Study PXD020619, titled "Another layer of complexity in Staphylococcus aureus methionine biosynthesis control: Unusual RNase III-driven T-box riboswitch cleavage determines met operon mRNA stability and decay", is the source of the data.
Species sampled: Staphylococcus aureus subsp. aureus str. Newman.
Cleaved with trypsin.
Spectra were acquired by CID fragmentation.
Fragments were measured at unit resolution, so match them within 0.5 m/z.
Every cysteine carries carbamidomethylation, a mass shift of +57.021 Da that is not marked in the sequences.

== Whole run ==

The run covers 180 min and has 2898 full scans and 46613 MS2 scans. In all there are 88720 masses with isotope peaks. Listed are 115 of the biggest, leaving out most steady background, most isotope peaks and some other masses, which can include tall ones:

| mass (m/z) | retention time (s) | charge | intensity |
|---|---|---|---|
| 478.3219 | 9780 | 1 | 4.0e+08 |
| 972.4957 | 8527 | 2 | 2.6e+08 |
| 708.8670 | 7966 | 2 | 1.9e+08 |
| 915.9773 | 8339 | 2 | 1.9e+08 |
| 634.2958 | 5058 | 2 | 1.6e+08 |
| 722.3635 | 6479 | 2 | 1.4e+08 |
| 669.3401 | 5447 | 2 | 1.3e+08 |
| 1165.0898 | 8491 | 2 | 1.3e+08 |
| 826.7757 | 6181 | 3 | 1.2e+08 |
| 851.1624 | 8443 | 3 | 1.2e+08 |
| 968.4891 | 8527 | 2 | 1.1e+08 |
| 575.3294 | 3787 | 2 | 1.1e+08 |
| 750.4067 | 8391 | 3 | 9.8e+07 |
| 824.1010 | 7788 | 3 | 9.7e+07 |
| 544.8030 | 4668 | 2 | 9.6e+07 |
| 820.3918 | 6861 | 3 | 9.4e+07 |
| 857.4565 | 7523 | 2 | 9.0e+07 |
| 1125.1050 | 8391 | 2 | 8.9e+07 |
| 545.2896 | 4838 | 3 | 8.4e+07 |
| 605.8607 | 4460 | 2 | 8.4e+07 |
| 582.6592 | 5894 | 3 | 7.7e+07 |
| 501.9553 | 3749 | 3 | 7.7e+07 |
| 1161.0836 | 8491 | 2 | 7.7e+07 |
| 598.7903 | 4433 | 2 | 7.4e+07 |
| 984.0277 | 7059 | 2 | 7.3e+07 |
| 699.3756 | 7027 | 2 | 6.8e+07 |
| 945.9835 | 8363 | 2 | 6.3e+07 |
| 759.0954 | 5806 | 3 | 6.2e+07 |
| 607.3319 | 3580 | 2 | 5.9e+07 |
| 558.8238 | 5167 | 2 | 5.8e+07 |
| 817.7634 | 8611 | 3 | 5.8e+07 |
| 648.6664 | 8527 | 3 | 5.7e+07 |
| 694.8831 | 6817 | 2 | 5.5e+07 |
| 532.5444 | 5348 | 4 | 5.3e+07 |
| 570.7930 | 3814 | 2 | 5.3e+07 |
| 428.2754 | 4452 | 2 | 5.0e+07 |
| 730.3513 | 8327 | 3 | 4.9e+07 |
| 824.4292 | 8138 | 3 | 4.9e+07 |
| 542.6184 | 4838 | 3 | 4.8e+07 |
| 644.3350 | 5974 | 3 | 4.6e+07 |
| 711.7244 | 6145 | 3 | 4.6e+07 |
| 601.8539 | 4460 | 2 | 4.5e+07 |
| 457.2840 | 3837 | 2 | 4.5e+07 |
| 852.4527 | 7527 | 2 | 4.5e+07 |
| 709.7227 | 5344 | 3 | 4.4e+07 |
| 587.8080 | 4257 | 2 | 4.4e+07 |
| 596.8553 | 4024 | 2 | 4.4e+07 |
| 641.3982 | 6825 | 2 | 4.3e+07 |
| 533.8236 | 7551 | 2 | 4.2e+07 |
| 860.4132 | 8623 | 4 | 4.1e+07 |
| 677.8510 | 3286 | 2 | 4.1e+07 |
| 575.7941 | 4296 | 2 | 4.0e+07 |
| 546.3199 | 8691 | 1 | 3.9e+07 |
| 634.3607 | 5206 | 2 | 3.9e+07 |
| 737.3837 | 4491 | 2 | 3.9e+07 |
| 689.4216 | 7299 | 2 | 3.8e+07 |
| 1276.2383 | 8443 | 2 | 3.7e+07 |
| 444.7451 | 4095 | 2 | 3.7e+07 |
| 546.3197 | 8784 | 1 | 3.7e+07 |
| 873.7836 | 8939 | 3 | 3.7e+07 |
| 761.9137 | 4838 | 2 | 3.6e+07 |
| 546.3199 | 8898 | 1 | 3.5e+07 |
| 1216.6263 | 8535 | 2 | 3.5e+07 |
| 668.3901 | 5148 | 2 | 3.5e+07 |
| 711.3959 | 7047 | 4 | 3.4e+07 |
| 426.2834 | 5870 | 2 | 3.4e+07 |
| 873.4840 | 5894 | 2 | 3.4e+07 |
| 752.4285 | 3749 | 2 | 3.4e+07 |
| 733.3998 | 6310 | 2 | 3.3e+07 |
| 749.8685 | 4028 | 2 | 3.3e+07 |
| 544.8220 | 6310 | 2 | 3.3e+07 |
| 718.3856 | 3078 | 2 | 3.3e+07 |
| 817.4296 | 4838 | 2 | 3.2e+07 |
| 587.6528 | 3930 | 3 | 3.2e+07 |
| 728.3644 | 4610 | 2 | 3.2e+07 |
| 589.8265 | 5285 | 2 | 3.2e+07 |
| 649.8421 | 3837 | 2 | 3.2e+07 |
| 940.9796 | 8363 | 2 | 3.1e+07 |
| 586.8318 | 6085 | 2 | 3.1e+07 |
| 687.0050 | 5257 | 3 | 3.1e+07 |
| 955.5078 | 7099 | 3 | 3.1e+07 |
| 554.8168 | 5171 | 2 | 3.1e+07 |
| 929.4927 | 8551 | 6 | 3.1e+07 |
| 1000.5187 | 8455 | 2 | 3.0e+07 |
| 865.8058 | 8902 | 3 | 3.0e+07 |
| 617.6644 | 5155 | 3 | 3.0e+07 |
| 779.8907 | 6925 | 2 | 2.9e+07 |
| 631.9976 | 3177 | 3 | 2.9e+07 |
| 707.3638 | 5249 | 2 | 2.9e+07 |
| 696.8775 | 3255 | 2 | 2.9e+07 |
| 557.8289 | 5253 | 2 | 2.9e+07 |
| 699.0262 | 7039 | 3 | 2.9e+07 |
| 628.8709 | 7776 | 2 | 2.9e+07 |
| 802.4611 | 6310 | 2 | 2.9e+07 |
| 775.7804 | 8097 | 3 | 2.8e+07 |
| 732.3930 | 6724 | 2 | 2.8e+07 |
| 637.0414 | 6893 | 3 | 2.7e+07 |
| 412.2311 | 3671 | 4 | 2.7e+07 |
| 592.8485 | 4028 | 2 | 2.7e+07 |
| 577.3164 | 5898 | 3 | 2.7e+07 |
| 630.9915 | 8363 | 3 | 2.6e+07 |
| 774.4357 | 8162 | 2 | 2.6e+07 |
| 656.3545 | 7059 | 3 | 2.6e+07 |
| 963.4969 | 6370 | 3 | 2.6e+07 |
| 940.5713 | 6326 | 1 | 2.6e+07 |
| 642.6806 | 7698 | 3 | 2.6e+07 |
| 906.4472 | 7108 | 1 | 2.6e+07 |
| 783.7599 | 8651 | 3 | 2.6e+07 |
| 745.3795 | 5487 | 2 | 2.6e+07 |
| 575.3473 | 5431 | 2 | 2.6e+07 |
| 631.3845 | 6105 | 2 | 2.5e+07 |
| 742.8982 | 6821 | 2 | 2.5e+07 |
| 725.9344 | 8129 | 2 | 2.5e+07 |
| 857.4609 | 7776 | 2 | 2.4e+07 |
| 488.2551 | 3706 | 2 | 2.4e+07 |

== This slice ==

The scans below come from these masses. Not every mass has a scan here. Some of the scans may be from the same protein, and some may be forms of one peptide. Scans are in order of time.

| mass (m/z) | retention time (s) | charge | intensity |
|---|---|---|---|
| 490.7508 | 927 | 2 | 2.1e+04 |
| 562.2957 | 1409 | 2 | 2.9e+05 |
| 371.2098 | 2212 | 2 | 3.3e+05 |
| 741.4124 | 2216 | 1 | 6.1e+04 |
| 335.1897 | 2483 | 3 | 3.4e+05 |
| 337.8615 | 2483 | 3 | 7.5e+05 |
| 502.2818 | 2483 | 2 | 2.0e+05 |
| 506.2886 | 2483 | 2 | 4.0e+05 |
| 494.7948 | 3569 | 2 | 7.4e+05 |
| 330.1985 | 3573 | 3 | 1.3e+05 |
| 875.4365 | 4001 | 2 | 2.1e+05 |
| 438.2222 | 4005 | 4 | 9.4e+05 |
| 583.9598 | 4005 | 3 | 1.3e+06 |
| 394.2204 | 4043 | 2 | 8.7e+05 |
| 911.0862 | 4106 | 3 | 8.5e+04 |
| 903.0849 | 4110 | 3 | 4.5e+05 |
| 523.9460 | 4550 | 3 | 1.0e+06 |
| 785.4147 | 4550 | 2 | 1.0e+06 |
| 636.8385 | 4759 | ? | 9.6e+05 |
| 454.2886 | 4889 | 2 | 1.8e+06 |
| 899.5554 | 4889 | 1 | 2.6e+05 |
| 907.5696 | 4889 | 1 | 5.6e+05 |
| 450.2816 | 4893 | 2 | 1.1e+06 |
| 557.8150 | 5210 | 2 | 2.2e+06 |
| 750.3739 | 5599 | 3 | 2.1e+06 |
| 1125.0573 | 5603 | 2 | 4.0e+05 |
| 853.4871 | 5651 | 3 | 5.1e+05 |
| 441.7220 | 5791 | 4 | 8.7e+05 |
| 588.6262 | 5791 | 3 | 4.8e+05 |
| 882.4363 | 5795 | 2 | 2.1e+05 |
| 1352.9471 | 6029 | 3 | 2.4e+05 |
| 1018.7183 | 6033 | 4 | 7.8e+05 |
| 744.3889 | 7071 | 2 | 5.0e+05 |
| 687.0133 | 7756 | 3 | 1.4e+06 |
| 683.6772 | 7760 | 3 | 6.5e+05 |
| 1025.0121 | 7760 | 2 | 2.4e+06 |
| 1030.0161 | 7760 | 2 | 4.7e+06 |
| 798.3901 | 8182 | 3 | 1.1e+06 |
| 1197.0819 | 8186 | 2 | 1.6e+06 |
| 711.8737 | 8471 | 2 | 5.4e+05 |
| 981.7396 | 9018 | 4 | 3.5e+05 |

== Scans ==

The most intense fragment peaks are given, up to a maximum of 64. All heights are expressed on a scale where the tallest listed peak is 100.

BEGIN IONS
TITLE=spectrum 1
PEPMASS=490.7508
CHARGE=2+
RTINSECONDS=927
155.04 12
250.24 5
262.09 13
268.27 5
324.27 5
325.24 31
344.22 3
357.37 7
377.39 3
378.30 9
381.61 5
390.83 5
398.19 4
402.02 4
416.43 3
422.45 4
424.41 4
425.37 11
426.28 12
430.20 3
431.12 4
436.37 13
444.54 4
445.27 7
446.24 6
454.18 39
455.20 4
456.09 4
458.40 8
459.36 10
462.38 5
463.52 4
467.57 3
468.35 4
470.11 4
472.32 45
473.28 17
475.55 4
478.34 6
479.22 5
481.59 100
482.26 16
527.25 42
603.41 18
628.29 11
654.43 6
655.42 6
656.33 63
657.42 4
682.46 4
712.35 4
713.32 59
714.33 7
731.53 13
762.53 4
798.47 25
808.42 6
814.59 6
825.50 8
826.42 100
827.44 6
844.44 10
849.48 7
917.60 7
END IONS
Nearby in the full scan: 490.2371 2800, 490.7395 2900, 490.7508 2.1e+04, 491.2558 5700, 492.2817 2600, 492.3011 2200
Best candidate: R[+10.0083]CAEEGIK[+8.0142] (very strong)
Protein: Pyruvate carboxylase (pycA, A0A0H3JRU9)
Assigned peaks: 155.04 -> y(1), 250.24 -> y(2)-H2O, 268.27 -> y(2), 325.24 -> y(3), 398.19 -> b(3), 436.37 -> y(4)-H2O, 454.18 -> y(4), 455.20 -> y(4) iso1, 481.59 -> precursor-H2O^2, 527.25 -> b(4), 628.29 -> a(5), 654.43 -> y(6), 656.33 -> b(5), 657.42 -> b(5) iso1, 713.32 -> b(6), 714.33 -> b(6) iso1, 808.42 -> b(7)-H2O, 826.42 -> b(7), 827.44 -> b(7) iso1

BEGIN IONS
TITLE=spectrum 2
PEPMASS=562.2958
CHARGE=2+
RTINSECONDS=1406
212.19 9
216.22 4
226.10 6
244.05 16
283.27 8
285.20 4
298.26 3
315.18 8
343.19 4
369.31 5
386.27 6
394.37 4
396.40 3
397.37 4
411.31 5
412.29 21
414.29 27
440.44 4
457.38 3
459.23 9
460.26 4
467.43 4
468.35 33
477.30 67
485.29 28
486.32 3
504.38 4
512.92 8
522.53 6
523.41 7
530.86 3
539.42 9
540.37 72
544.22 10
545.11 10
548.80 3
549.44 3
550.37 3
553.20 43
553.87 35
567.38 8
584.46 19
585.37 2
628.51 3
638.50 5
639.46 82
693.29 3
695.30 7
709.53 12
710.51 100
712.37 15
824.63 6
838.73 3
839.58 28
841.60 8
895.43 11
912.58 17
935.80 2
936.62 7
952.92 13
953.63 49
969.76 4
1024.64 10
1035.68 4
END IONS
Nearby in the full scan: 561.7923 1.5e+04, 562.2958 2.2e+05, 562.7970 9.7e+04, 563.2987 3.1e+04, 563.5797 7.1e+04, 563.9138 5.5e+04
Best candidate: VANEAVQEAGK[+8.0142] (very strong)
Protein: Pyruvate carboxylase (pycA, A0A0H3JRU9)
Assigned peaks: 212.19 -> y(2), 283.27 -> y(3), 285.20 -> b(3), 386.27 -> a(4), 394.37 -> y(4)-H2O, 396.40 -> b(4)-H2O, 397.37 -> b(4)-NH3, 412.29 -> y(4), 414.29 -> b(4), 457.38 -> a(5), 468.35 -> b(5)-NH3 or y(9)-H2O^2, 477.30 -> y(9)^2, 485.29 -> b(5), 486.32 -> b(5) iso1, 512.92 -> y(10)^2, 523.41 -> y(5)-NH3, 540.37 -> y(5), 553.20 -> precursor-H2O^2, 567.38 -> b(6)-NH3, 584.46 -> b(6), 585.37 -> b(6) iso1, 639.46 -> y(6), 710.51 -> y(7), 712.37 -> b(7), 839.58 -> y(8), 841.60 -> b(8), 895.43 -> b(9)-NH3, 912.58 -> b(9), 936.62 -> y(9)-NH3, 953.63 -> y(9), 1024.64 -> y(10)

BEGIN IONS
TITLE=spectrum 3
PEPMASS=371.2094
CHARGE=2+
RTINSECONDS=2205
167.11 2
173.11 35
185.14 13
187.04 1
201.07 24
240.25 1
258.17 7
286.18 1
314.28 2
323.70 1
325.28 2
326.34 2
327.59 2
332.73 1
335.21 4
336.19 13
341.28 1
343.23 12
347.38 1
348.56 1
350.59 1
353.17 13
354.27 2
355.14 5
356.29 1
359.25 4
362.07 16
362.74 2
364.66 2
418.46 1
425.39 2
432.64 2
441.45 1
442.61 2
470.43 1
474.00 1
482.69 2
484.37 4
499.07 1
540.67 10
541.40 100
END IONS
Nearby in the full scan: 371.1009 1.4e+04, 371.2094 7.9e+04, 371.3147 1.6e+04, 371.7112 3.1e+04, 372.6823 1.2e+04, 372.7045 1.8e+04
Best candidate: SLGLGER[+10.0083] (very strong)
Protein: Pyruvate carboxylase (pycA, A0A0H3JRU9)
Assigned peaks: 167.11 -> y(1)-H2O, 173.11 -> a(2), 185.14 -> y(1), 201.07 -> b(2), 258.17 -> b(3), 353.17 -> b(4)-H2O or y(3)-H2O, 362.07 -> precursor-H2O^2, 484.37 -> y(4), 541.40 -> y(5)

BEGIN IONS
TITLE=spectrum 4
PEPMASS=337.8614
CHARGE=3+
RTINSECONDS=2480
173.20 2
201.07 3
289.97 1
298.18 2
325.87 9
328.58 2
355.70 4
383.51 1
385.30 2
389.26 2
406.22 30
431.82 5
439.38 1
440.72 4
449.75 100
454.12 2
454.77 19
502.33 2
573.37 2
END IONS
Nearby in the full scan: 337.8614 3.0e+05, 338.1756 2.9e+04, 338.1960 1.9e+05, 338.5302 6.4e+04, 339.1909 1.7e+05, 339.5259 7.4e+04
Best candidate: LSTHAISFK[+8.0142] (very strong)
Protein: Pyruvate carboxylase (pycA, A0A0H3JRU9)
Assigned peaks: 173.20 -> a(2), 201.07 -> b(2), 389.26 -> y(3), 406.22 -> y(7)^2, 440.72 -> y(8)-H2O^2, 449.75 -> y(8)^2, 502.33 -> y(4), 573.37 -> y(5)

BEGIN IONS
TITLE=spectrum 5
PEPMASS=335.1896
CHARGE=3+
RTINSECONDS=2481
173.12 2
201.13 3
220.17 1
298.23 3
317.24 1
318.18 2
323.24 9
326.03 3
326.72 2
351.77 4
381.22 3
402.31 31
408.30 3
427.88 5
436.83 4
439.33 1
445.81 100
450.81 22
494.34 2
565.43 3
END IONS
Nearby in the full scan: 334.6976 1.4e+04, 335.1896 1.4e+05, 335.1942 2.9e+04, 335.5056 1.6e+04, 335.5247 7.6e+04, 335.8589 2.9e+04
Relative to scan 4, the neutral mass is about 8.02 Da lighter. Recurring here: scan 4's b(2). Shifted by that mass, divided by the ion's charge: scan 4's y(3) to 381.22, y(4) to 494.34, y(5) to 565.43, y(7)^2 to 402.31, y(8)^2 to 445.81.
Best candidate: LSTHAISFK (very strong)
Protein: Pyruvate carboxylase (pycA, A0A0H3JRU9)
Assigned peaks: 201.13 -> b(2), 351.77 -> y(6)^2, 381.22 -> y(3), 402.31 -> y(7)^2, 436.83 -> y(8)-H2O^2, 439.33 -> b(4), 445.81 -> y(8)^2, 494.34 -> y(4), 565.43 -> y(5)

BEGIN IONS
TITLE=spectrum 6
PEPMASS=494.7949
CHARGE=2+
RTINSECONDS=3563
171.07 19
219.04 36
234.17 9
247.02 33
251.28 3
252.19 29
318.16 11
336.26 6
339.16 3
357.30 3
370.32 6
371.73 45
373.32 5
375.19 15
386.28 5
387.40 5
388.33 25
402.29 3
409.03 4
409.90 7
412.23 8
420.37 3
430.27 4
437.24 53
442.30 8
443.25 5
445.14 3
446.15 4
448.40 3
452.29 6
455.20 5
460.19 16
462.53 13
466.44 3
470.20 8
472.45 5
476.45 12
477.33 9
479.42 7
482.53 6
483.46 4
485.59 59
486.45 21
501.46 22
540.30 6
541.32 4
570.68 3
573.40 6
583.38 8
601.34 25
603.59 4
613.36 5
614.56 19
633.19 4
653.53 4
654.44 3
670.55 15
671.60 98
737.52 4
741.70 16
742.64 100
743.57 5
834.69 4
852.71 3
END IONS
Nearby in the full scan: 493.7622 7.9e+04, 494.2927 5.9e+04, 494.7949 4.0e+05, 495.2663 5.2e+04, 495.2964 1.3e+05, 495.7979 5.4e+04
Best candidate: DMAGLLK[+8.0142]PK[+8.0142] (very strong)
Protein: Pyruvate carboxylase (pycA, A0A0H3JRU9)
Assigned peaks: 219.04 -> a(2), 234.17 -> y(2)-H2O, 247.02 -> b(2), 251.28 -> y(4)^2, 252.19 -> y(2), 318.16 -> b(3), 336.26 -> y(6)^2, 370.32 -> y(3)-H2O, 371.73 -> y(7)^2, 375.19 -> b(4), 388.33 -> y(3), 437.24 -> y(8)^2, 470.20 -> b(5)-H2O, 485.59 -> precursor-H2O^2, 501.46 -> y(4), 583.38 -> b(6)-H2O, 601.34 -> b(6), 614.56 -> y(5), 653.53 -> y(6)-H2O, 671.60 -> y(6), 737.52 -> b(7), 742.64 -> y(7), 743.57 -> y(7) iso1

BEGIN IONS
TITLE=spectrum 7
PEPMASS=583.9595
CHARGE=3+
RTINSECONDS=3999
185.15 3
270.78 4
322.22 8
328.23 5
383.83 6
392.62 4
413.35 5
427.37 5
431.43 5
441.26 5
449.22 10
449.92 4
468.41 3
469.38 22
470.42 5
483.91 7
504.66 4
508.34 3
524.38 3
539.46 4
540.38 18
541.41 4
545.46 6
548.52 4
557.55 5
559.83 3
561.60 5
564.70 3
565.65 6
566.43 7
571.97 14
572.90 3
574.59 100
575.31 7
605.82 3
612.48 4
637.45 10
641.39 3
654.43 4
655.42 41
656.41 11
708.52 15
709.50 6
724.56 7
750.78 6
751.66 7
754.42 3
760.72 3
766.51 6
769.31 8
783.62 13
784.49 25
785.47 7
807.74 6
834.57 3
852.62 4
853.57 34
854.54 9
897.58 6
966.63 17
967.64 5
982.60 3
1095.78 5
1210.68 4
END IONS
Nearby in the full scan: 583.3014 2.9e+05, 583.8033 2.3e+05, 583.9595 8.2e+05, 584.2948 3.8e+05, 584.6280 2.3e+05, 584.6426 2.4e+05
Best candidate: IVR[+10.0083]EESELEDAFHR[+10.0083] (very strong)
Protein: Pyruvate carboxylase (pycA, A0A0H3JRU9)
Assigned peaks: 185.15 -> y(1), 270.78 -> y(4)^2, 322.22 -> y(2), 328.23 -> y(5)^2, 427.37 -> b(7)^2, 449.22 -> y(7)^2, 469.38 -> y(3), 470.42 -> y(3) iso1, 483.91 -> b(8)^2, 508.34 -> b(4), 540.38 -> y(4), 541.41 -> y(4) iso1, 557.55 -> y(9)^2, 637.45 -> b(5), 641.39 -> b(11)^2, 655.42 -> y(5), 656.41 -> y(5) iso1, 724.56 -> b(6), 766.51 -> y(6)-H2O, 783.62 -> b(13)^2, 784.49 -> y(6), 785.47 -> y(6) iso1, 853.57 -> b(7), 854.54 -> b(7) iso1, 897.58 -> y(7), 966.63 -> b(8), 967.64 -> b(8) iso1, 1095.78 -> b(9), 1210.68 -> b(10)

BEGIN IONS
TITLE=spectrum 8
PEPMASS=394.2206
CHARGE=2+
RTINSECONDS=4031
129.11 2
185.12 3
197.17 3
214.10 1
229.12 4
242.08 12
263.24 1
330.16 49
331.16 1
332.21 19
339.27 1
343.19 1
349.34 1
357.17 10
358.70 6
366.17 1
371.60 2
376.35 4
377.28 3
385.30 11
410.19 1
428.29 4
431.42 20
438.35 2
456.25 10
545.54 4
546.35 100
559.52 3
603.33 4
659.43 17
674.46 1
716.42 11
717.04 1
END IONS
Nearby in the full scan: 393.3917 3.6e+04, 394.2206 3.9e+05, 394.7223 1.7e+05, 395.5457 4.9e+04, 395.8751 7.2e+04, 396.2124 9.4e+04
Best candidate: AGIDVFR[+10.0083] (very strong)
Protein: Pyruvate carboxylase (pycA, A0A0H3JRU9)
Assigned peaks: 129.11 -> b(2), 185.12 -> y(1), 242.08 -> b(3), 330.16 -> y(5)^2, 332.21 -> y(2), 357.17 -> b(4), 358.70 -> y(6)^2, 385.30 -> precursor-H2O^2, 428.29 -> a(5), 431.42 -> y(3), 456.25 -> b(5), 546.35 -> y(4), 603.33 -> b(6), 659.43 -> y(5), 716.42 -> y(6)

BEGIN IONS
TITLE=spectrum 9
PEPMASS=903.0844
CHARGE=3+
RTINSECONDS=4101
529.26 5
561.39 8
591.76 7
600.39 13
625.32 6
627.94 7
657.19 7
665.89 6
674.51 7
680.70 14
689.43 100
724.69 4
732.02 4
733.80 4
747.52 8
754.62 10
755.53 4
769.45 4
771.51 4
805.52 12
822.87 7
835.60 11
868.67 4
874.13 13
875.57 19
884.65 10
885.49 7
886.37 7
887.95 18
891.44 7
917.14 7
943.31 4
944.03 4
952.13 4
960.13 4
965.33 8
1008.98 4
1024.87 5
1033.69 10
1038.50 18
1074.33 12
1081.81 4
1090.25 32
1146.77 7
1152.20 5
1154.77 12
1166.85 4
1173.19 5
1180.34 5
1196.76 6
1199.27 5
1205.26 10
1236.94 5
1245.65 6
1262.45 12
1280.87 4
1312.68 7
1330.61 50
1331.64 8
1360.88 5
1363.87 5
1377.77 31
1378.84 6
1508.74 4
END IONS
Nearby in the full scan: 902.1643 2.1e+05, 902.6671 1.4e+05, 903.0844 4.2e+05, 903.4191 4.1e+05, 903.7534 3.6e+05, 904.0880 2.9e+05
Best candidate: SPNTEIYQHEMPGGQYSNLSQQAK (very strong)
Protein: Pyruvate carboxylase (pycA, A0A0H3JRU9)
Assigned peaks: 529.26 -> b(5), 561.39 -> y(5), 600.39 -> b(10)^2, 625.32 -> b(6)-NH3, 665.89 -> b(11)^2, 674.51 -> y(6), 680.70 -> y(13)-H2O^2, 689.43 -> y(13)^2, 805.52 -> b(7), 835.60 -> b(15)^2, 874.13 -> y(23)^3, 875.57 -> y(8), 887.95 -> y(16)^2, 917.14 -> b(16)^2, 1033.69 -> y(18)^2, 1038.50 -> y(9), 1074.33 -> b(19)^2, 1090.25 -> y(19)^2, 1154.77 -> y(20)^2, 1205.26 -> y(21)^2, 1245.65 -> b(22)^2, 1262.45 -> y(22)^2, 1312.68 -> b(11)-H2O, 1330.61 -> b(11), 1331.64 -> b(11) iso1, 1377.77 -> y(13), 1378.84 -> y(13) iso1, 1508.74 -> y(14)

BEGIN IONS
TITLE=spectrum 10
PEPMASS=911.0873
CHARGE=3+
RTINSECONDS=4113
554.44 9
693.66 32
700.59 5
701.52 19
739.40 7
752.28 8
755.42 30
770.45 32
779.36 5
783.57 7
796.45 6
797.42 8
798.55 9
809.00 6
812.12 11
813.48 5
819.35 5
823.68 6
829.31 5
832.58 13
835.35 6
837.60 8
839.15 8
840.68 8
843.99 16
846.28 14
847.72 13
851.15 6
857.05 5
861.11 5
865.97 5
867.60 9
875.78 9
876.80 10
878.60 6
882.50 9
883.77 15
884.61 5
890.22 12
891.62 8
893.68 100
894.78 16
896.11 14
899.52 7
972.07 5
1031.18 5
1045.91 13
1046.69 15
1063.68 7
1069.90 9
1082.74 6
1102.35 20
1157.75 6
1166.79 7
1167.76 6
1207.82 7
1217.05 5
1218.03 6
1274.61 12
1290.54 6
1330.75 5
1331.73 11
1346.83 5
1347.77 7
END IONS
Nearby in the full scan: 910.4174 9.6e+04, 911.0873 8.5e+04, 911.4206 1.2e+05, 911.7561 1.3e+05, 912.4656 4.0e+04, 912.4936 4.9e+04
Against scan 9, this peptide measures about 24.01 Da heavier. Shifted by that mass, divided by the ion's charge: scan 9's y(18)^2 to 1045.91, y(19)^2 to 1102.35, y(20)^2 to 1166.79, y(21)^2 to 1217.05.
Best candidate: SPNTEIYQHEM[+15.9949]PGGQYSNLSQQAK[+8.0142] (moderate); SPNTEIYQHEMP[+15.9949]GGQYSNLSQQAK[+8.0142] (very weak)
Localization is not certain.
Protein: Pyruvate carboxylase (pycA, A0A0H3JRU9)
Assigned peaks (top candidate): 693.66 -> y(13)^2, 770.45 -> b(14)-H2O^2, 796.45 -> y(7), 1045.91 -> y(18)^2, 1046.69 -> y(9), 1102.35 -> y(19)^2, 1166.79 -> y(20)^2, 1217.05 -> y(21)^2

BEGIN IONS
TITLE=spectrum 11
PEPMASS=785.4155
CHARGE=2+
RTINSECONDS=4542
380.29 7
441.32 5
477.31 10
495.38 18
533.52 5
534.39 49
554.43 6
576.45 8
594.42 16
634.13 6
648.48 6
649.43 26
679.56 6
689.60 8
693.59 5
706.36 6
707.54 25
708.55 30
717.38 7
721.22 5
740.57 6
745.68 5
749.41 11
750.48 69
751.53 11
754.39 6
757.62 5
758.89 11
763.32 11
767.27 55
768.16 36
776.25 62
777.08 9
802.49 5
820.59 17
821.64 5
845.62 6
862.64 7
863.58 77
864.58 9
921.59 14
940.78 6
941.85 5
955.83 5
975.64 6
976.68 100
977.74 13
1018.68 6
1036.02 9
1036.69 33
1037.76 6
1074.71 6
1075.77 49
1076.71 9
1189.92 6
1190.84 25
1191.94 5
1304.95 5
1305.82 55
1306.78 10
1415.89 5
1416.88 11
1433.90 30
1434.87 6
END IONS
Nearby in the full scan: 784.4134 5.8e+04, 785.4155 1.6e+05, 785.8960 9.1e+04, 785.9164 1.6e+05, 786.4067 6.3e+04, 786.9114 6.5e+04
Best candidate: K[+8.0142]QDDVLLTDTTFR[+10.0083] (very strong)
Protein: Pyruvate carboxylase (pycA, A0A0H3JRU9)
Assigned peaks: 380.29 -> b(3), 477.31 -> b(4)-H2O, 495.38 -> b(4), 534.39 -> y(4), 576.45 -> b(5)-H2O, 594.42 -> b(5), 649.43 -> y(5), 679.56 -> a(6), 689.60 -> b(6)-H2O, 707.54 -> b(6), 708.55 -> y(12)-H2O^2, 750.48 -> y(6), 751.53 -> y(6) iso1, 776.25 -> precursor-H2O^2, 820.59 -> b(7), 821.64 -> b(7) iso1, 845.62 -> y(7)-H2O, 863.58 -> y(7), 864.58 -> y(7) iso1, 921.59 -> b(8), 976.68 -> y(8), 977.74 -> y(8) iso1, 1018.68 -> b(9)-H2O, 1036.69 -> b(9), 1037.76 -> b(9) iso1, 1075.77 -> y(9), 1076.71 -> y(9) iso1, 1190.84 -> y(10), 1191.94 -> y(10) iso1, 1305.82 -> y(11), 1306.78 -> y(11) iso1, 1415.89 -> y(12)-H2O, 1416.88 -> y(12)-NH3, 1433.90 -> y(12), 1434.87 -> y(12) iso1

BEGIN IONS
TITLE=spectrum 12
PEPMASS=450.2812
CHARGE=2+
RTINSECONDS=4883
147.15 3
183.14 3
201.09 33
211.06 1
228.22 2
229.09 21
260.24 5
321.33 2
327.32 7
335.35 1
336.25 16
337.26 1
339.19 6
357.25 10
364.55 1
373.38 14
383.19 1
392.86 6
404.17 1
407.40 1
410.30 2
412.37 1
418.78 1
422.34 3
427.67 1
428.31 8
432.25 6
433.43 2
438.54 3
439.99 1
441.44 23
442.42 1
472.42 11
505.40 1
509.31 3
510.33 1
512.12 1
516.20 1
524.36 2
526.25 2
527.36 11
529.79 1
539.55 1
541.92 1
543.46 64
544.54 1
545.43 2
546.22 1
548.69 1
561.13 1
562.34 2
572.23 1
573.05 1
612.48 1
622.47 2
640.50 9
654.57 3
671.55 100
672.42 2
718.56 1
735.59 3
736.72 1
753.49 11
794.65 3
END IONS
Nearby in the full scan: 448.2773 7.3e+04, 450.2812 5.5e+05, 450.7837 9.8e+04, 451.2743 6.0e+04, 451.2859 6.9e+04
Best candidate: DLQAVILK (very strong)
Protein: Pyruvate carboxylase (pycA, A0A0H3JRU9)
Assigned peaks: 147.15 -> y(1), 201.09 -> a(2), 229.09 -> b(2), 260.24 -> y(2), 336.25 -> y(6)^2, 339.19 -> b(3)-H2O, 357.25 -> b(3), 373.38 -> y(3), 392.86 -> y(7)^2, 428.31 -> b(4), 441.44 -> precursor-H2O^2, 472.42 -> y(4), 509.31 -> b(5)-H2O, 527.36 -> b(5), 543.46 -> y(5), 544.54 -> y(5) iso1, 640.50 -> b(6), 654.57 -> y(6)-NH3, 671.55 -> y(6), 672.42 -> y(6) iso1, 735.59 -> b(7)-H2O, 736.72 -> b(7)-H2O iso1, 753.49 -> b(7)

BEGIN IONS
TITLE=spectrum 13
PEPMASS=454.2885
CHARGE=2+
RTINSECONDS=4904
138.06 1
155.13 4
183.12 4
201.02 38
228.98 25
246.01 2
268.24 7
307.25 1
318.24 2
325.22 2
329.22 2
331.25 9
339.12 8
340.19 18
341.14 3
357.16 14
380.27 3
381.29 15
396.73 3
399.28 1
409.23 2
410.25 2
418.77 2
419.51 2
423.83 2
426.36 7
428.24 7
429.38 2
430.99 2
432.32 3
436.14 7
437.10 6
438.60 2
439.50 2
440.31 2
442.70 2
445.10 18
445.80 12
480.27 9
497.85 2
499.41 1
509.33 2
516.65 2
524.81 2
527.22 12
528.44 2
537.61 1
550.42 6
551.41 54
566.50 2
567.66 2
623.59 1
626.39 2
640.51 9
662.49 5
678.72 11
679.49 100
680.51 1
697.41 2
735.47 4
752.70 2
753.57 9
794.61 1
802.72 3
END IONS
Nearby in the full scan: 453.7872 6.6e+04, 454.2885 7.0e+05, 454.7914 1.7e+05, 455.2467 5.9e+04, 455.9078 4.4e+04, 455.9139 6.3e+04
Against scan 12, the neutral mass is about 8.01 Da heavier. Recurring here: scan 12's b(2), b(3), b(4), b(5), b(6) and b(7). Moved by the same mass: scan 12's y(1) to 155.13, y(2) to 268.24, y(3) to 381.29, y(4) to 480.27, y(5) to 551.41.
Best candidate: DLQAVILK[+8.0142] (very strong)
Protein: Pyruvate carboxylase (pycA, A0A0H3JRU9)
Assigned peaks: 155.13 -> y(1), 201.02 -> a(2), 228.98 -> b(2), 268.24 -> y(2), 339.12 -> b(3)-H2O, 340.19 -> b(3)-NH3, 357.16 -> b(3), 381.29 -> y(3), 428.24 -> b(4), 429.38 -> b(4) iso1, 445.10 -> precursor-H2O^2, 480.27 -> y(4), 509.33 -> b(5)-H2O, 527.22 -> b(5), 551.41 -> y(5), 640.51 -> b(6), 662.49 -> y(6)-NH3, 679.49 -> y(6), 680.51 -> y(6) iso1, 735.47 -> b(7)-H2O, 753.57 -> b(7)

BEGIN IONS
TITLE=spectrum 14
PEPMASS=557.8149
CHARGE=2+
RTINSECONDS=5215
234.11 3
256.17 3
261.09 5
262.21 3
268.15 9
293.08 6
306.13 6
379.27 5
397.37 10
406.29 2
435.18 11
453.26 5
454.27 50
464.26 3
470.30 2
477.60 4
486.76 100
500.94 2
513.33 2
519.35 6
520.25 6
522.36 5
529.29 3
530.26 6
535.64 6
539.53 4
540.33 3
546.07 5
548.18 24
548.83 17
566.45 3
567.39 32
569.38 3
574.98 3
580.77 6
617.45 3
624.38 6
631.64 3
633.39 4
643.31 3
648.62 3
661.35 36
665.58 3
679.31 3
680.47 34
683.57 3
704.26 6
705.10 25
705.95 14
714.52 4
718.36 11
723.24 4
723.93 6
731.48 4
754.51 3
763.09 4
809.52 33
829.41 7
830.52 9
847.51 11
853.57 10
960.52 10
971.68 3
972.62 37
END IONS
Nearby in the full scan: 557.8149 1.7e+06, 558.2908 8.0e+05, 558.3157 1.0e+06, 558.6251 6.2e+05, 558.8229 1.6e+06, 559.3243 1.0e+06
Best candidate: AAYELIGELK[+8.0142] (very strong)
Protein: Pyruvate carboxylase (pycA, A0A0H3JRU9)
Assigned peaks: 268.15 -> y(2), 306.13 -> b(3), 379.27 -> y(3)-H2O, 397.37 -> y(3), 435.18 -> b(4), 454.27 -> y(4), 486.76 -> y(8)^2, 522.36 -> y(9)^2, 530.26 -> b(5)-H2O, 548.18 -> b(5), 548.83 -> precursor-H2O^2, 567.39 -> y(5), 633.39 -> a(6), 643.31 -> b(6)-H2O, 661.35 -> b(6), 680.47 -> y(6), 718.36 -> b(7), 809.52 -> y(7), 829.41 -> b(8)-H2O, 847.51 -> b(8), 960.52 -> b(9), 972.62 -> y(8)

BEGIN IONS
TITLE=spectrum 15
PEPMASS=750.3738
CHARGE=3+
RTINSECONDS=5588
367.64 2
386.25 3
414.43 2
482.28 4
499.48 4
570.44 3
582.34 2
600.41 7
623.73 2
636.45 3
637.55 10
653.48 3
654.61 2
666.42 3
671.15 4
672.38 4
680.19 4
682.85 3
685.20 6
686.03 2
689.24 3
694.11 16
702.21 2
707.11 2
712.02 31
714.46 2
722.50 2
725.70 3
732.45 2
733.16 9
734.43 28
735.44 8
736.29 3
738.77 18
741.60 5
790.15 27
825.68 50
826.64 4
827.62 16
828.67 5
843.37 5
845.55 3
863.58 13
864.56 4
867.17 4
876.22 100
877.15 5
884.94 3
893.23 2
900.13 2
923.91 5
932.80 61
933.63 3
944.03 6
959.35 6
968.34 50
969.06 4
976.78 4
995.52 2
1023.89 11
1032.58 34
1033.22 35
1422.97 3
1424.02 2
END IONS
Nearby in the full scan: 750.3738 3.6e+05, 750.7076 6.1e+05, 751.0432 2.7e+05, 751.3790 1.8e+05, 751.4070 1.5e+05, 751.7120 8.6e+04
Best candidate: GQEALTARPGEYLEPVDFEK (very strong)
Protein: Pyruvate carboxylase (pycA, A0A0H3JRU9)
Assigned peaks: 386.25 -> b(4), 414.43 -> b(8)^2, 499.48 -> b(5), 570.44 -> y(9)^2, 600.41 -> b(6), 637.55 -> y(5) or b(12)^2, 653.48 -> b(7)-H2O, 694.11 -> b(13)^2, 712.02 -> y(12)^2, 734.43 -> y(6), 735.44 -> y(6) iso1, 790.15 -> y(13)^2, 825.68 -> y(14)^2, 827.62 -> b(8), 828.67 -> b(8) iso1, 845.55 -> y(7)-H2O, 863.58 -> y(7), 864.56 -> y(7) iso1, 876.22 -> y(15)^2, 932.80 -> y(16)^2, 968.34 -> y(17)^2, 976.78 -> y(8), 1023.89 -> y(18)-H2O^2, 1032.58 -> y(18)^2

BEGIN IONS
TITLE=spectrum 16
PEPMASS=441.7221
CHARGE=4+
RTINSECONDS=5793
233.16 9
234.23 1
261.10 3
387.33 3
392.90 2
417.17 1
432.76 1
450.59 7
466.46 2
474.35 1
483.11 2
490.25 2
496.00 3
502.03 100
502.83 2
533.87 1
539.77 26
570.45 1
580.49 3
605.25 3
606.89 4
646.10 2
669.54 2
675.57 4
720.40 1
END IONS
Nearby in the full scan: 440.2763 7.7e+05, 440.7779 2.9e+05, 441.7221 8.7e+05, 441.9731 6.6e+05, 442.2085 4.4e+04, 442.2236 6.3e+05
Best candidate: FIGPHLEHLDMFGDK[+8.0142] (very strong)
Protein: Pyruvate carboxylase (pycA, A0A0H3JRU9)
Assigned peaks: 233.16 -> a(2), 261.10 -> b(2), 450.59 -> y(11)^3, 502.03 -> y(13)^3, 539.77 -> y(14)^3, 580.49 -> b(10)^2, 605.25 -> y(5), 606.89 -> y(10)^2, 646.10 -> b(11)^2, 675.57 -> y(11)^2

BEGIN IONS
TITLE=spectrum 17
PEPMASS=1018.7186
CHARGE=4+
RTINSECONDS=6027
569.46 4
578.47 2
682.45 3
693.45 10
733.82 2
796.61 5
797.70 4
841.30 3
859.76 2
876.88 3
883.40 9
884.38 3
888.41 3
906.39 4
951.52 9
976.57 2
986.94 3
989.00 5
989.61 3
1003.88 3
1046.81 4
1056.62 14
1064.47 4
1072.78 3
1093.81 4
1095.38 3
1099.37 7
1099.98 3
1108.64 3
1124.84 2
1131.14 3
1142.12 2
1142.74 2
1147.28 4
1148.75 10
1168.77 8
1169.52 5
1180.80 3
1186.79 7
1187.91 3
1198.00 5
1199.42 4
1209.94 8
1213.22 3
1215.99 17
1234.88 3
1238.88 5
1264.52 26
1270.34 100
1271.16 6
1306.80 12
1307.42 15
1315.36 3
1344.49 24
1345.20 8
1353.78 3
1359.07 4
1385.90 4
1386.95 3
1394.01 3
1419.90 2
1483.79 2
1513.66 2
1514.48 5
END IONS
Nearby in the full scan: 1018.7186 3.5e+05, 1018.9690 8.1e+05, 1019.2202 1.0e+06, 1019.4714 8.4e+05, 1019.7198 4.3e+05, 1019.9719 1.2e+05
Best candidate: TYYSDFESDIK[+8.0142]SPNTEIYQHEMPGGQYSNLSQQAK[+8.0142] (very strong)
Protein: Pyruvate carboxylase (pycA, A0A0H3JRU9)
Assigned peaks: 569.46 -> y(5), 682.45 -> y(6), 693.45 -> y(13)^2, 796.61 -> y(7), 883.40 -> y(8), 884.38 -> y(8) iso1, 888.41 -> b(7)-H2O, 906.39 -> b(7), 951.52 -> y(25)^3, 1056.62 -> y(28)^3, 1108.64 -> b(9), 1215.99 -> y(32)^3, 1270.34 -> y(33)^3, 1306.80 -> b(34)^3, 1344.49 -> b(22)^2, 1385.90 -> y(13), 1386.95 -> y(13) iso1

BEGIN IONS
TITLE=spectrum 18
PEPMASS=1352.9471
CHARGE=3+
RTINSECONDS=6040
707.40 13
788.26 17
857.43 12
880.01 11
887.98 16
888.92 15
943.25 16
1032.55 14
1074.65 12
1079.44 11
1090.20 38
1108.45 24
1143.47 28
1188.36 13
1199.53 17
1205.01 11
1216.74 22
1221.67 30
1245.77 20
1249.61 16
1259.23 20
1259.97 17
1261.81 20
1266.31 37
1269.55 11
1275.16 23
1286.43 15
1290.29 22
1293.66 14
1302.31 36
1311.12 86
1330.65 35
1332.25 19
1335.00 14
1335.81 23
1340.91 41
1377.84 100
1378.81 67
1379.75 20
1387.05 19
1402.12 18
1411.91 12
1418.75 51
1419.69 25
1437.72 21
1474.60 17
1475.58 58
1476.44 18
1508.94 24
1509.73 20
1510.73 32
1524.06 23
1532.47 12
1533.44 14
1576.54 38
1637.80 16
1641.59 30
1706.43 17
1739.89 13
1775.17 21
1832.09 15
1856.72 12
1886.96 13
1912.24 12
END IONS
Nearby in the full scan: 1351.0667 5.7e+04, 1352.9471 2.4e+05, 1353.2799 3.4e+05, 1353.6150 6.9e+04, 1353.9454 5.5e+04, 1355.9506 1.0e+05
Compared with scan 9, this peptide measures about 1349.59 Da heavier. The peaks in common include that scan's y(13), y(14) and y(19)^2. Shifted by that mass, divided by the ion's charge: scan 9's b(10)^2 to 1275.16 (b(21)^2 here), b(11)^2 to 1340.91 (b(22)^2 here).
Best candidate: TYYSDFESDIKSPN[+0.9840]TEIYQHEMPGGQYSNLSQQAK (moderate)
Protein: Pyruvate carboxylase (pycA, A0A0H3JRU9), if the peptide is right
Assigned peaks: 943.25 -> y(17)-H2O^2, 1090.20 -> y(19)^2, 1108.45 -> b(9), 1143.47 -> y(30)^3, 1221.67 -> b(10), 1266.31 -> b(21)-H2O^2, 1275.16 -> b(21)^2, 1302.31 -> y(23)-H2O^2, 1311.12 -> y(23)^2, 1340.91 -> b(22)^2, 1377.84 -> y(13), 1378.81 -> y(13) iso1, 1418.75 -> y(25)^2 or b(12)-H2O, 1475.58 -> y(26)^2, 1508.94 -> y(14), 1524.06 -> y(27)-H2O^2, 1576.54 -> y(28)^2, 1637.80 -> y(15), 1739.89 -> b(30)-H2O^2, 1775.17 -> y(16), 1856.72 -> b(32)^2

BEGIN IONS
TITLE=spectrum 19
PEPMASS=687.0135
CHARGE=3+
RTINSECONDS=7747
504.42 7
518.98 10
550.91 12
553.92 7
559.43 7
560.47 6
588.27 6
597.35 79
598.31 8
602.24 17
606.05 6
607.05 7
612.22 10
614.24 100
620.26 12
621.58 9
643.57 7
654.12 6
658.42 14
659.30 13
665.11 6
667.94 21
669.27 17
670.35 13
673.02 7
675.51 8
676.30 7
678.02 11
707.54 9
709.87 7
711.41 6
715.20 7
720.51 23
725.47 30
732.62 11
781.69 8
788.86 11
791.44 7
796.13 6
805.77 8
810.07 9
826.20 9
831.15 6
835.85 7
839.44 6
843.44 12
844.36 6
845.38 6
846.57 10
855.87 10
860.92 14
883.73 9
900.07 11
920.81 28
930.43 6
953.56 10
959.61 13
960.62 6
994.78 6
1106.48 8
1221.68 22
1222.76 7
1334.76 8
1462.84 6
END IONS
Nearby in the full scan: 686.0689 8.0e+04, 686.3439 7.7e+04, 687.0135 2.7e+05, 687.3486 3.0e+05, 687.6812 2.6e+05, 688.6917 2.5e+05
Best candidate: FIEETPELFDIQPSLDR[+10.0083] (very strong)
Protein: Pyruvate carboxylase (pycA, A0A0H3JRU9)
Assigned peaks: 550.91 -> y(9)^2, 553.92 -> b(9)^2, 597.35 -> y(5), 598.31 -> y(5) iso1, 602.24 -> b(5)-H2O or b(10)-H2O^2, 620.26 -> b(5), 667.94 -> b(11)^2, 707.54 -> y(6)-H2O, 711.41 -> y(12)-H2O^2, 720.51 -> y(12)^2, 725.47 -> y(6), 846.57 -> b(7), 900.07 -> y(15)^2, 953.56 -> y(8), 959.61 -> b(8), 960.62 -> b(8) iso1, 1106.48 -> b(9), 1221.68 -> b(10), 1222.76 -> b(10) iso1, 1334.76 -> b(11), 1462.84 -> b(12)

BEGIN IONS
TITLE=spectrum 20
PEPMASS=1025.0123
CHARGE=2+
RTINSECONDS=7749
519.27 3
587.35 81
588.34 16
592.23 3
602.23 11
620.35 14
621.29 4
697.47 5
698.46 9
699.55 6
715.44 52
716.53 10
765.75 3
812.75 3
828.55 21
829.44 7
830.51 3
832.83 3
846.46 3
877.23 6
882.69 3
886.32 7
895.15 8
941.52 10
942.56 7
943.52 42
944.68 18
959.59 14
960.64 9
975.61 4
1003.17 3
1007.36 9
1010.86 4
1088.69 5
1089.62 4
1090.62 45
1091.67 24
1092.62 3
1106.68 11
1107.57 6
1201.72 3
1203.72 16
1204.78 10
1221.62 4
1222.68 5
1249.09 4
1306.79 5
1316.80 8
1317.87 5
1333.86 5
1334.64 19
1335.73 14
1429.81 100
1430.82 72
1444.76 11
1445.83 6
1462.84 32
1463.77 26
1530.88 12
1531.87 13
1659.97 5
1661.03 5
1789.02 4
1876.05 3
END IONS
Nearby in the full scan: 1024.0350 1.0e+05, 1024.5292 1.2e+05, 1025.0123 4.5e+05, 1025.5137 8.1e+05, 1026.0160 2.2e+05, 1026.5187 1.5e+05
Compared with scan 19, this peptide measures about 10.01 Da lighter. The peaks in common include scan 19's b(5), b(7), b(8), b(9), b(10), b(11) and b(12). Shifted by that mass, divided by the ion's charge: that scan's y(5) to 587.35, y(6) to 715.44, y(8) to 943.52, y(15)^2 to 895.15.
Best candidate: FIEETPELFDIQPSLDR (very strong)
Protein: Pyruvate carboxylase (pycA, A0A0H3JRU9)
Assigned peaks: 519.27 -> b(4), 587.35 -> y(5), 588.34 -> y(5) iso1, 602.23 -> b(5)-H2O or y(10)^2, 620.35 -> b(5), 621.29 -> b(5) iso1, 697.47 -> y(6)-H2O, 698.46 -> y(6)-NH3, 715.44 -> y(6), 716.53 -> y(6) iso1, 828.55 -> y(7), 846.46 -> b(7), 895.15 -> y(15)^2, 941.52 -> b(8)-H2O, 942.56 -> b(8)-H2O iso1, 943.52 -> y(8), 944.68 -> y(8) iso1, 959.59 -> b(8), 960.64 -> b(8) iso1, 1088.69 -> b(9)-H2O, 1090.62 -> y(9), 1091.67 -> y(9) iso1, 1106.68 -> b(9), 1107.57 -> b(9) iso1, 1203.72 -> y(10), 1204.78 -> y(10) iso1, 1221.62 -> b(10), 1306.79 -> a(11), 1316.80 -> b(11)-H2O, 1317.87 -> b(11)-H2O iso1, 1334.64 -> b(11), 1335.73 -> b(11) iso1, 1429.81 -> y(12), 1430.82 -> y(12) iso1, 1444.76 -> b(12)-H2O, 1462.84 -> b(12), 1463.77 -> b(12) iso1, 1530.88 -> y(13), 1531.87 -> a(13), 1659.97 -> y(14), 1661.03 -> y(14) iso1, 1789.02 -> y(15)

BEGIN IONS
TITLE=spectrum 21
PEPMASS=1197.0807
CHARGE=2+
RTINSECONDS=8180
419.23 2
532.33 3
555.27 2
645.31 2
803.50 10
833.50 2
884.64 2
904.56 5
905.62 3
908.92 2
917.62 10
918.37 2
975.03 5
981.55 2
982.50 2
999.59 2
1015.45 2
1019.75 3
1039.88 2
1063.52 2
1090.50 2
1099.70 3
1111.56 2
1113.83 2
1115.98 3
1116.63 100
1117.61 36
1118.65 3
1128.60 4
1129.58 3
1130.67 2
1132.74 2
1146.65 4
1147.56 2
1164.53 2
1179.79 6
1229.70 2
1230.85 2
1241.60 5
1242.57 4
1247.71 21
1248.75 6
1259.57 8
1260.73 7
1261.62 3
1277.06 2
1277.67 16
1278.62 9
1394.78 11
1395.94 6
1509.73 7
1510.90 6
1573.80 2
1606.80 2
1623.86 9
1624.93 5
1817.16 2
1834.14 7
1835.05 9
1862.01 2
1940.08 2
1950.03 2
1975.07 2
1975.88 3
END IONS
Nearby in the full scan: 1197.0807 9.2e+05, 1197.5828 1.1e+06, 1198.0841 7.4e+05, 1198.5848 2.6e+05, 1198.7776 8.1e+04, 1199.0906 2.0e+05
Best candidate: ITTEDPLNDFMPDTGTIIAYR[+10.0083] (very strong)
Protein: Pyruvate carboxylase (pycA, A0A0H3JRU9)
Assigned peaks: 419.23 -> y(3), 803.50 -> y(7), 884.64 -> b(8), 904.56 -> y(8), 905.62 -> y(8) iso1, 917.62 -> y(16)^2, 975.03 -> y(17)^2, 981.55 -> b(9)-H2O, 982.50 -> b(9)-NH3, 1019.75 -> y(9), 1099.70 -> y(10)-NH3, 1116.63 -> y(10), 1117.61 -> y(10) iso1, 1128.60 -> b(10)-H2O, 1146.65 -> b(10), 1147.56 -> b(10) iso1, 1229.70 -> y(11)-H2O, 1247.71 -> y(11), 1248.75 -> y(11) iso1, 1259.57 -> b(11)-H2O, 1277.67 -> b(11), 1278.62 -> b(11) iso1, 1394.78 -> y(12), 1395.94 -> y(12) iso1, 1509.73 -> y(13), 1510.90 -> y(13) iso1, 1573.80 -> b(14)-NH3, 1606.80 -> y(14)-NH3, 1623.86 -> y(14), 1624.93 -> y(14) iso1, 1862.01 -> b(17), 1975.07 -> b(18), 1975.88 -> b(18) iso1

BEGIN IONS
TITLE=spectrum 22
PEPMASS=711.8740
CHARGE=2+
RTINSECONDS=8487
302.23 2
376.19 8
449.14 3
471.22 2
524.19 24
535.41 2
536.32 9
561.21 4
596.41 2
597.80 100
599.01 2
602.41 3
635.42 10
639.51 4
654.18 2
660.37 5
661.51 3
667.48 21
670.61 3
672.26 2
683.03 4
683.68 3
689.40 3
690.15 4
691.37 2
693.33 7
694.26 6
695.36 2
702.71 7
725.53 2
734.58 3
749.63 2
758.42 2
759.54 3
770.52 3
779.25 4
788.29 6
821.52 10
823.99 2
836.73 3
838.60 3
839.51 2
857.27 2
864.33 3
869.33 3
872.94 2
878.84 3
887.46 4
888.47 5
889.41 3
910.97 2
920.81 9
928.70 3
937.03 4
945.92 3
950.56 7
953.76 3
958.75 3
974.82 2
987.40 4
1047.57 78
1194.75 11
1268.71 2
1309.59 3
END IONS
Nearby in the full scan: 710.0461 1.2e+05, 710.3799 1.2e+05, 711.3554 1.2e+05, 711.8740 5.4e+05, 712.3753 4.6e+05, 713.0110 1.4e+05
Best candidate: LDFPESVVSFFK[+8.0142] (very strong)
Protein: Pyruvate carboxylase (pycA, A0A0H3JRU9)
Assigned peaks: 302.23 -> y(2), 376.19 -> b(3), 449.14 -> y(3), 524.19 -> y(9)^2, 536.32 -> y(4), 597.80 -> y(10)^2, 602.41 -> b(5), 635.42 -> y(5), 689.40 -> b(6), 734.58 -> y(6), 821.52 -> y(7), 887.46 -> b(8), 950.56 -> y(8), 1047.57 -> y(9), 1194.75 -> y(10), 1268.71 -> b(11), 1309.59 -> y(11)

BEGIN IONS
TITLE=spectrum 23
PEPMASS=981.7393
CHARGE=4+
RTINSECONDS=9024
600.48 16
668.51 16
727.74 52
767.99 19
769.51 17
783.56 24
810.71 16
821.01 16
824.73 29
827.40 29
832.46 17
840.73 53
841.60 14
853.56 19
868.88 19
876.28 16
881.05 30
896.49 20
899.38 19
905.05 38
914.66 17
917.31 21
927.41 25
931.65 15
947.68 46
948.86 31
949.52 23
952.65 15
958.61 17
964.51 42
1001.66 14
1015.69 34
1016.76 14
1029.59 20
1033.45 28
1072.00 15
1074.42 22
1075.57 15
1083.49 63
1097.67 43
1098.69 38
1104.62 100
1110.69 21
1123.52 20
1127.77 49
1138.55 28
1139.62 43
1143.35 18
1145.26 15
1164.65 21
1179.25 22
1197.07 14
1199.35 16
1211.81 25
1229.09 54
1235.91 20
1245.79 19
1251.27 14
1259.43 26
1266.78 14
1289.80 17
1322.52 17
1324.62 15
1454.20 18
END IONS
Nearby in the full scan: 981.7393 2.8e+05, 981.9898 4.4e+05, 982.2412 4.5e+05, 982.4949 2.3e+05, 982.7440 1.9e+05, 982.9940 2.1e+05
Best candidate: unidentified

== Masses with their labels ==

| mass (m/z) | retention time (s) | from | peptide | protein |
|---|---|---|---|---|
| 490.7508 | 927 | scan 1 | R[+10.0083]CAEEGIK[+8.0142] | pycA |
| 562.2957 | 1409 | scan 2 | VANEAVQEAGK[+8.0142] | pycA |
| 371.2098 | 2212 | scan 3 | SLGLGER[+10.0083] | pycA |
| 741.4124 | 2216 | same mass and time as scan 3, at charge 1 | SLGLGER[+10.0083] | pycA |
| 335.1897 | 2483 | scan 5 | LSTHAISFK | pycA |
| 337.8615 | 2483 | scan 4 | LSTHAISFK[+8.0142] | pycA |
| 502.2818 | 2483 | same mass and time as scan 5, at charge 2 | LSTHAISFK | pycA |
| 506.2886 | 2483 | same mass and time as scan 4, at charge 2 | LSTHAISFK[+8.0142] | pycA |
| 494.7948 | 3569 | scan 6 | DMAGLLK[+8.0142]PK[+8.0142] | pycA |
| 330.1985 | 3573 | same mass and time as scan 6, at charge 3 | DMAGLLK[+8.0142]PK[+8.0142] | pycA |
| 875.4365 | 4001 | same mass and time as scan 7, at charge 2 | IVR[+10.0083]EESELEDAFHR[+10.0083] | pycA |
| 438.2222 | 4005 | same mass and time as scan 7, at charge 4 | IVR[+10.0083]EESELEDAFHR[+10.0083] | pycA |
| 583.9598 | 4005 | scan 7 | IVR[+10.0083]EESELEDAFHR[+10.0083] | pycA |
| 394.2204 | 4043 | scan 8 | AGIDVFR[+10.0083] | pycA |
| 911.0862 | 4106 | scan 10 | SPNTEIYQHEM[+15.9949]PGGQYSNLSQQAK[+8.0142] (site uncertain) | pycA |
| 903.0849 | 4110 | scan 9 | SPNTEIYQHEMPGGQYSNLSQQAK | pycA |
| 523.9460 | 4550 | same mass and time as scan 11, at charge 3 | K[+8.0142]QDDVLLTDTTFR[+10.0083] | pycA |
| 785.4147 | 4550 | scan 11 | K[+8.0142]QDDVLLTDTTFR[+10.0083] | pycA |
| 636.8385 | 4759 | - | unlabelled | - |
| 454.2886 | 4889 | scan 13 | DLQAVILK[+8.0142] | pycA |
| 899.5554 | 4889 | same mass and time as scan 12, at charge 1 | DLQAVILK | pycA |
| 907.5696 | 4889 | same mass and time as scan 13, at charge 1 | DLQAVILK[+8.0142] | pycA |
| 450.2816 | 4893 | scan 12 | DLQAVILK | pycA |
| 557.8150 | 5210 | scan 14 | AAYELIGELK[+8.0142] | pycA |
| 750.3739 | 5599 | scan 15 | GQEALTARPGEYLEPVDFEK | pycA |
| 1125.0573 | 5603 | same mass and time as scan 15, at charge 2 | GQEALTARPGEYLEPVDFEK | pycA |
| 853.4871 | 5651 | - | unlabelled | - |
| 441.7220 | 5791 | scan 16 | FIGPHLEHLDMFGDK[+8.0142] | pycA |
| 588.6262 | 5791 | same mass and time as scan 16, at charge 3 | FIGPHLEHLDMFGDK[+8.0142] | pycA |
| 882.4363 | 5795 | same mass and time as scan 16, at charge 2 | FIGPHLEHLDMFGDK[+8.0142] | pycA |
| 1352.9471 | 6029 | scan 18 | TYYSDFESDIKSPN[+0.9840]TEIYQHEMPGGQYSNLSQQAK (uncertain) | pycA, if the peptide is right |
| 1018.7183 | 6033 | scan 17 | TYYSDFESDIK[+8.0142]SPNTEIYQHEMPGGQYSNLSQQAK[+8.0142] | pycA |
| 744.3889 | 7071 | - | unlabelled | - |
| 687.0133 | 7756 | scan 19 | FIEETPELFDIQPSLDR[+10.0083] | pycA |
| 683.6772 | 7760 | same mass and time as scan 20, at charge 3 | FIEETPELFDIQPSLDR | pycA |
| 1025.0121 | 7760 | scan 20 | FIEETPELFDIQPSLDR | pycA |
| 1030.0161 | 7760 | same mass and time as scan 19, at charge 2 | FIEETPELFDIQPSLDR[+10.0083] | pycA |
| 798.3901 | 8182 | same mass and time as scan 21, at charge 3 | ITTEDPLNDFMPDTGTIIAYR[+10.0083] | pycA |
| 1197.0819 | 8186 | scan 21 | ITTEDPLNDFMPDTGTIIAYR[+10.0083] | pycA |
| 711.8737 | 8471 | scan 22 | LDFPESVVSFFK[+8.0142] | pycA |
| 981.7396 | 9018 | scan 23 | unlabelled | - |

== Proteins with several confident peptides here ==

- Scans 1, 2, 3, 4, 5, 6, 7, 8, 9, 10, 11, 12, 13, 14, 15, 16, 17, 19, 20, 21 and 22: 17 peptides of Pyruvate carboxylase (pycA, A0A0H3JRU9). These scans cover residues 97-119, 173-186, 347-367, 398-406, 449-465, 529-541, 639-645, 658-668, 713-731, 813-854, 906-917 and 930-957 of its 1150 residues. Scan 18 may belong here too.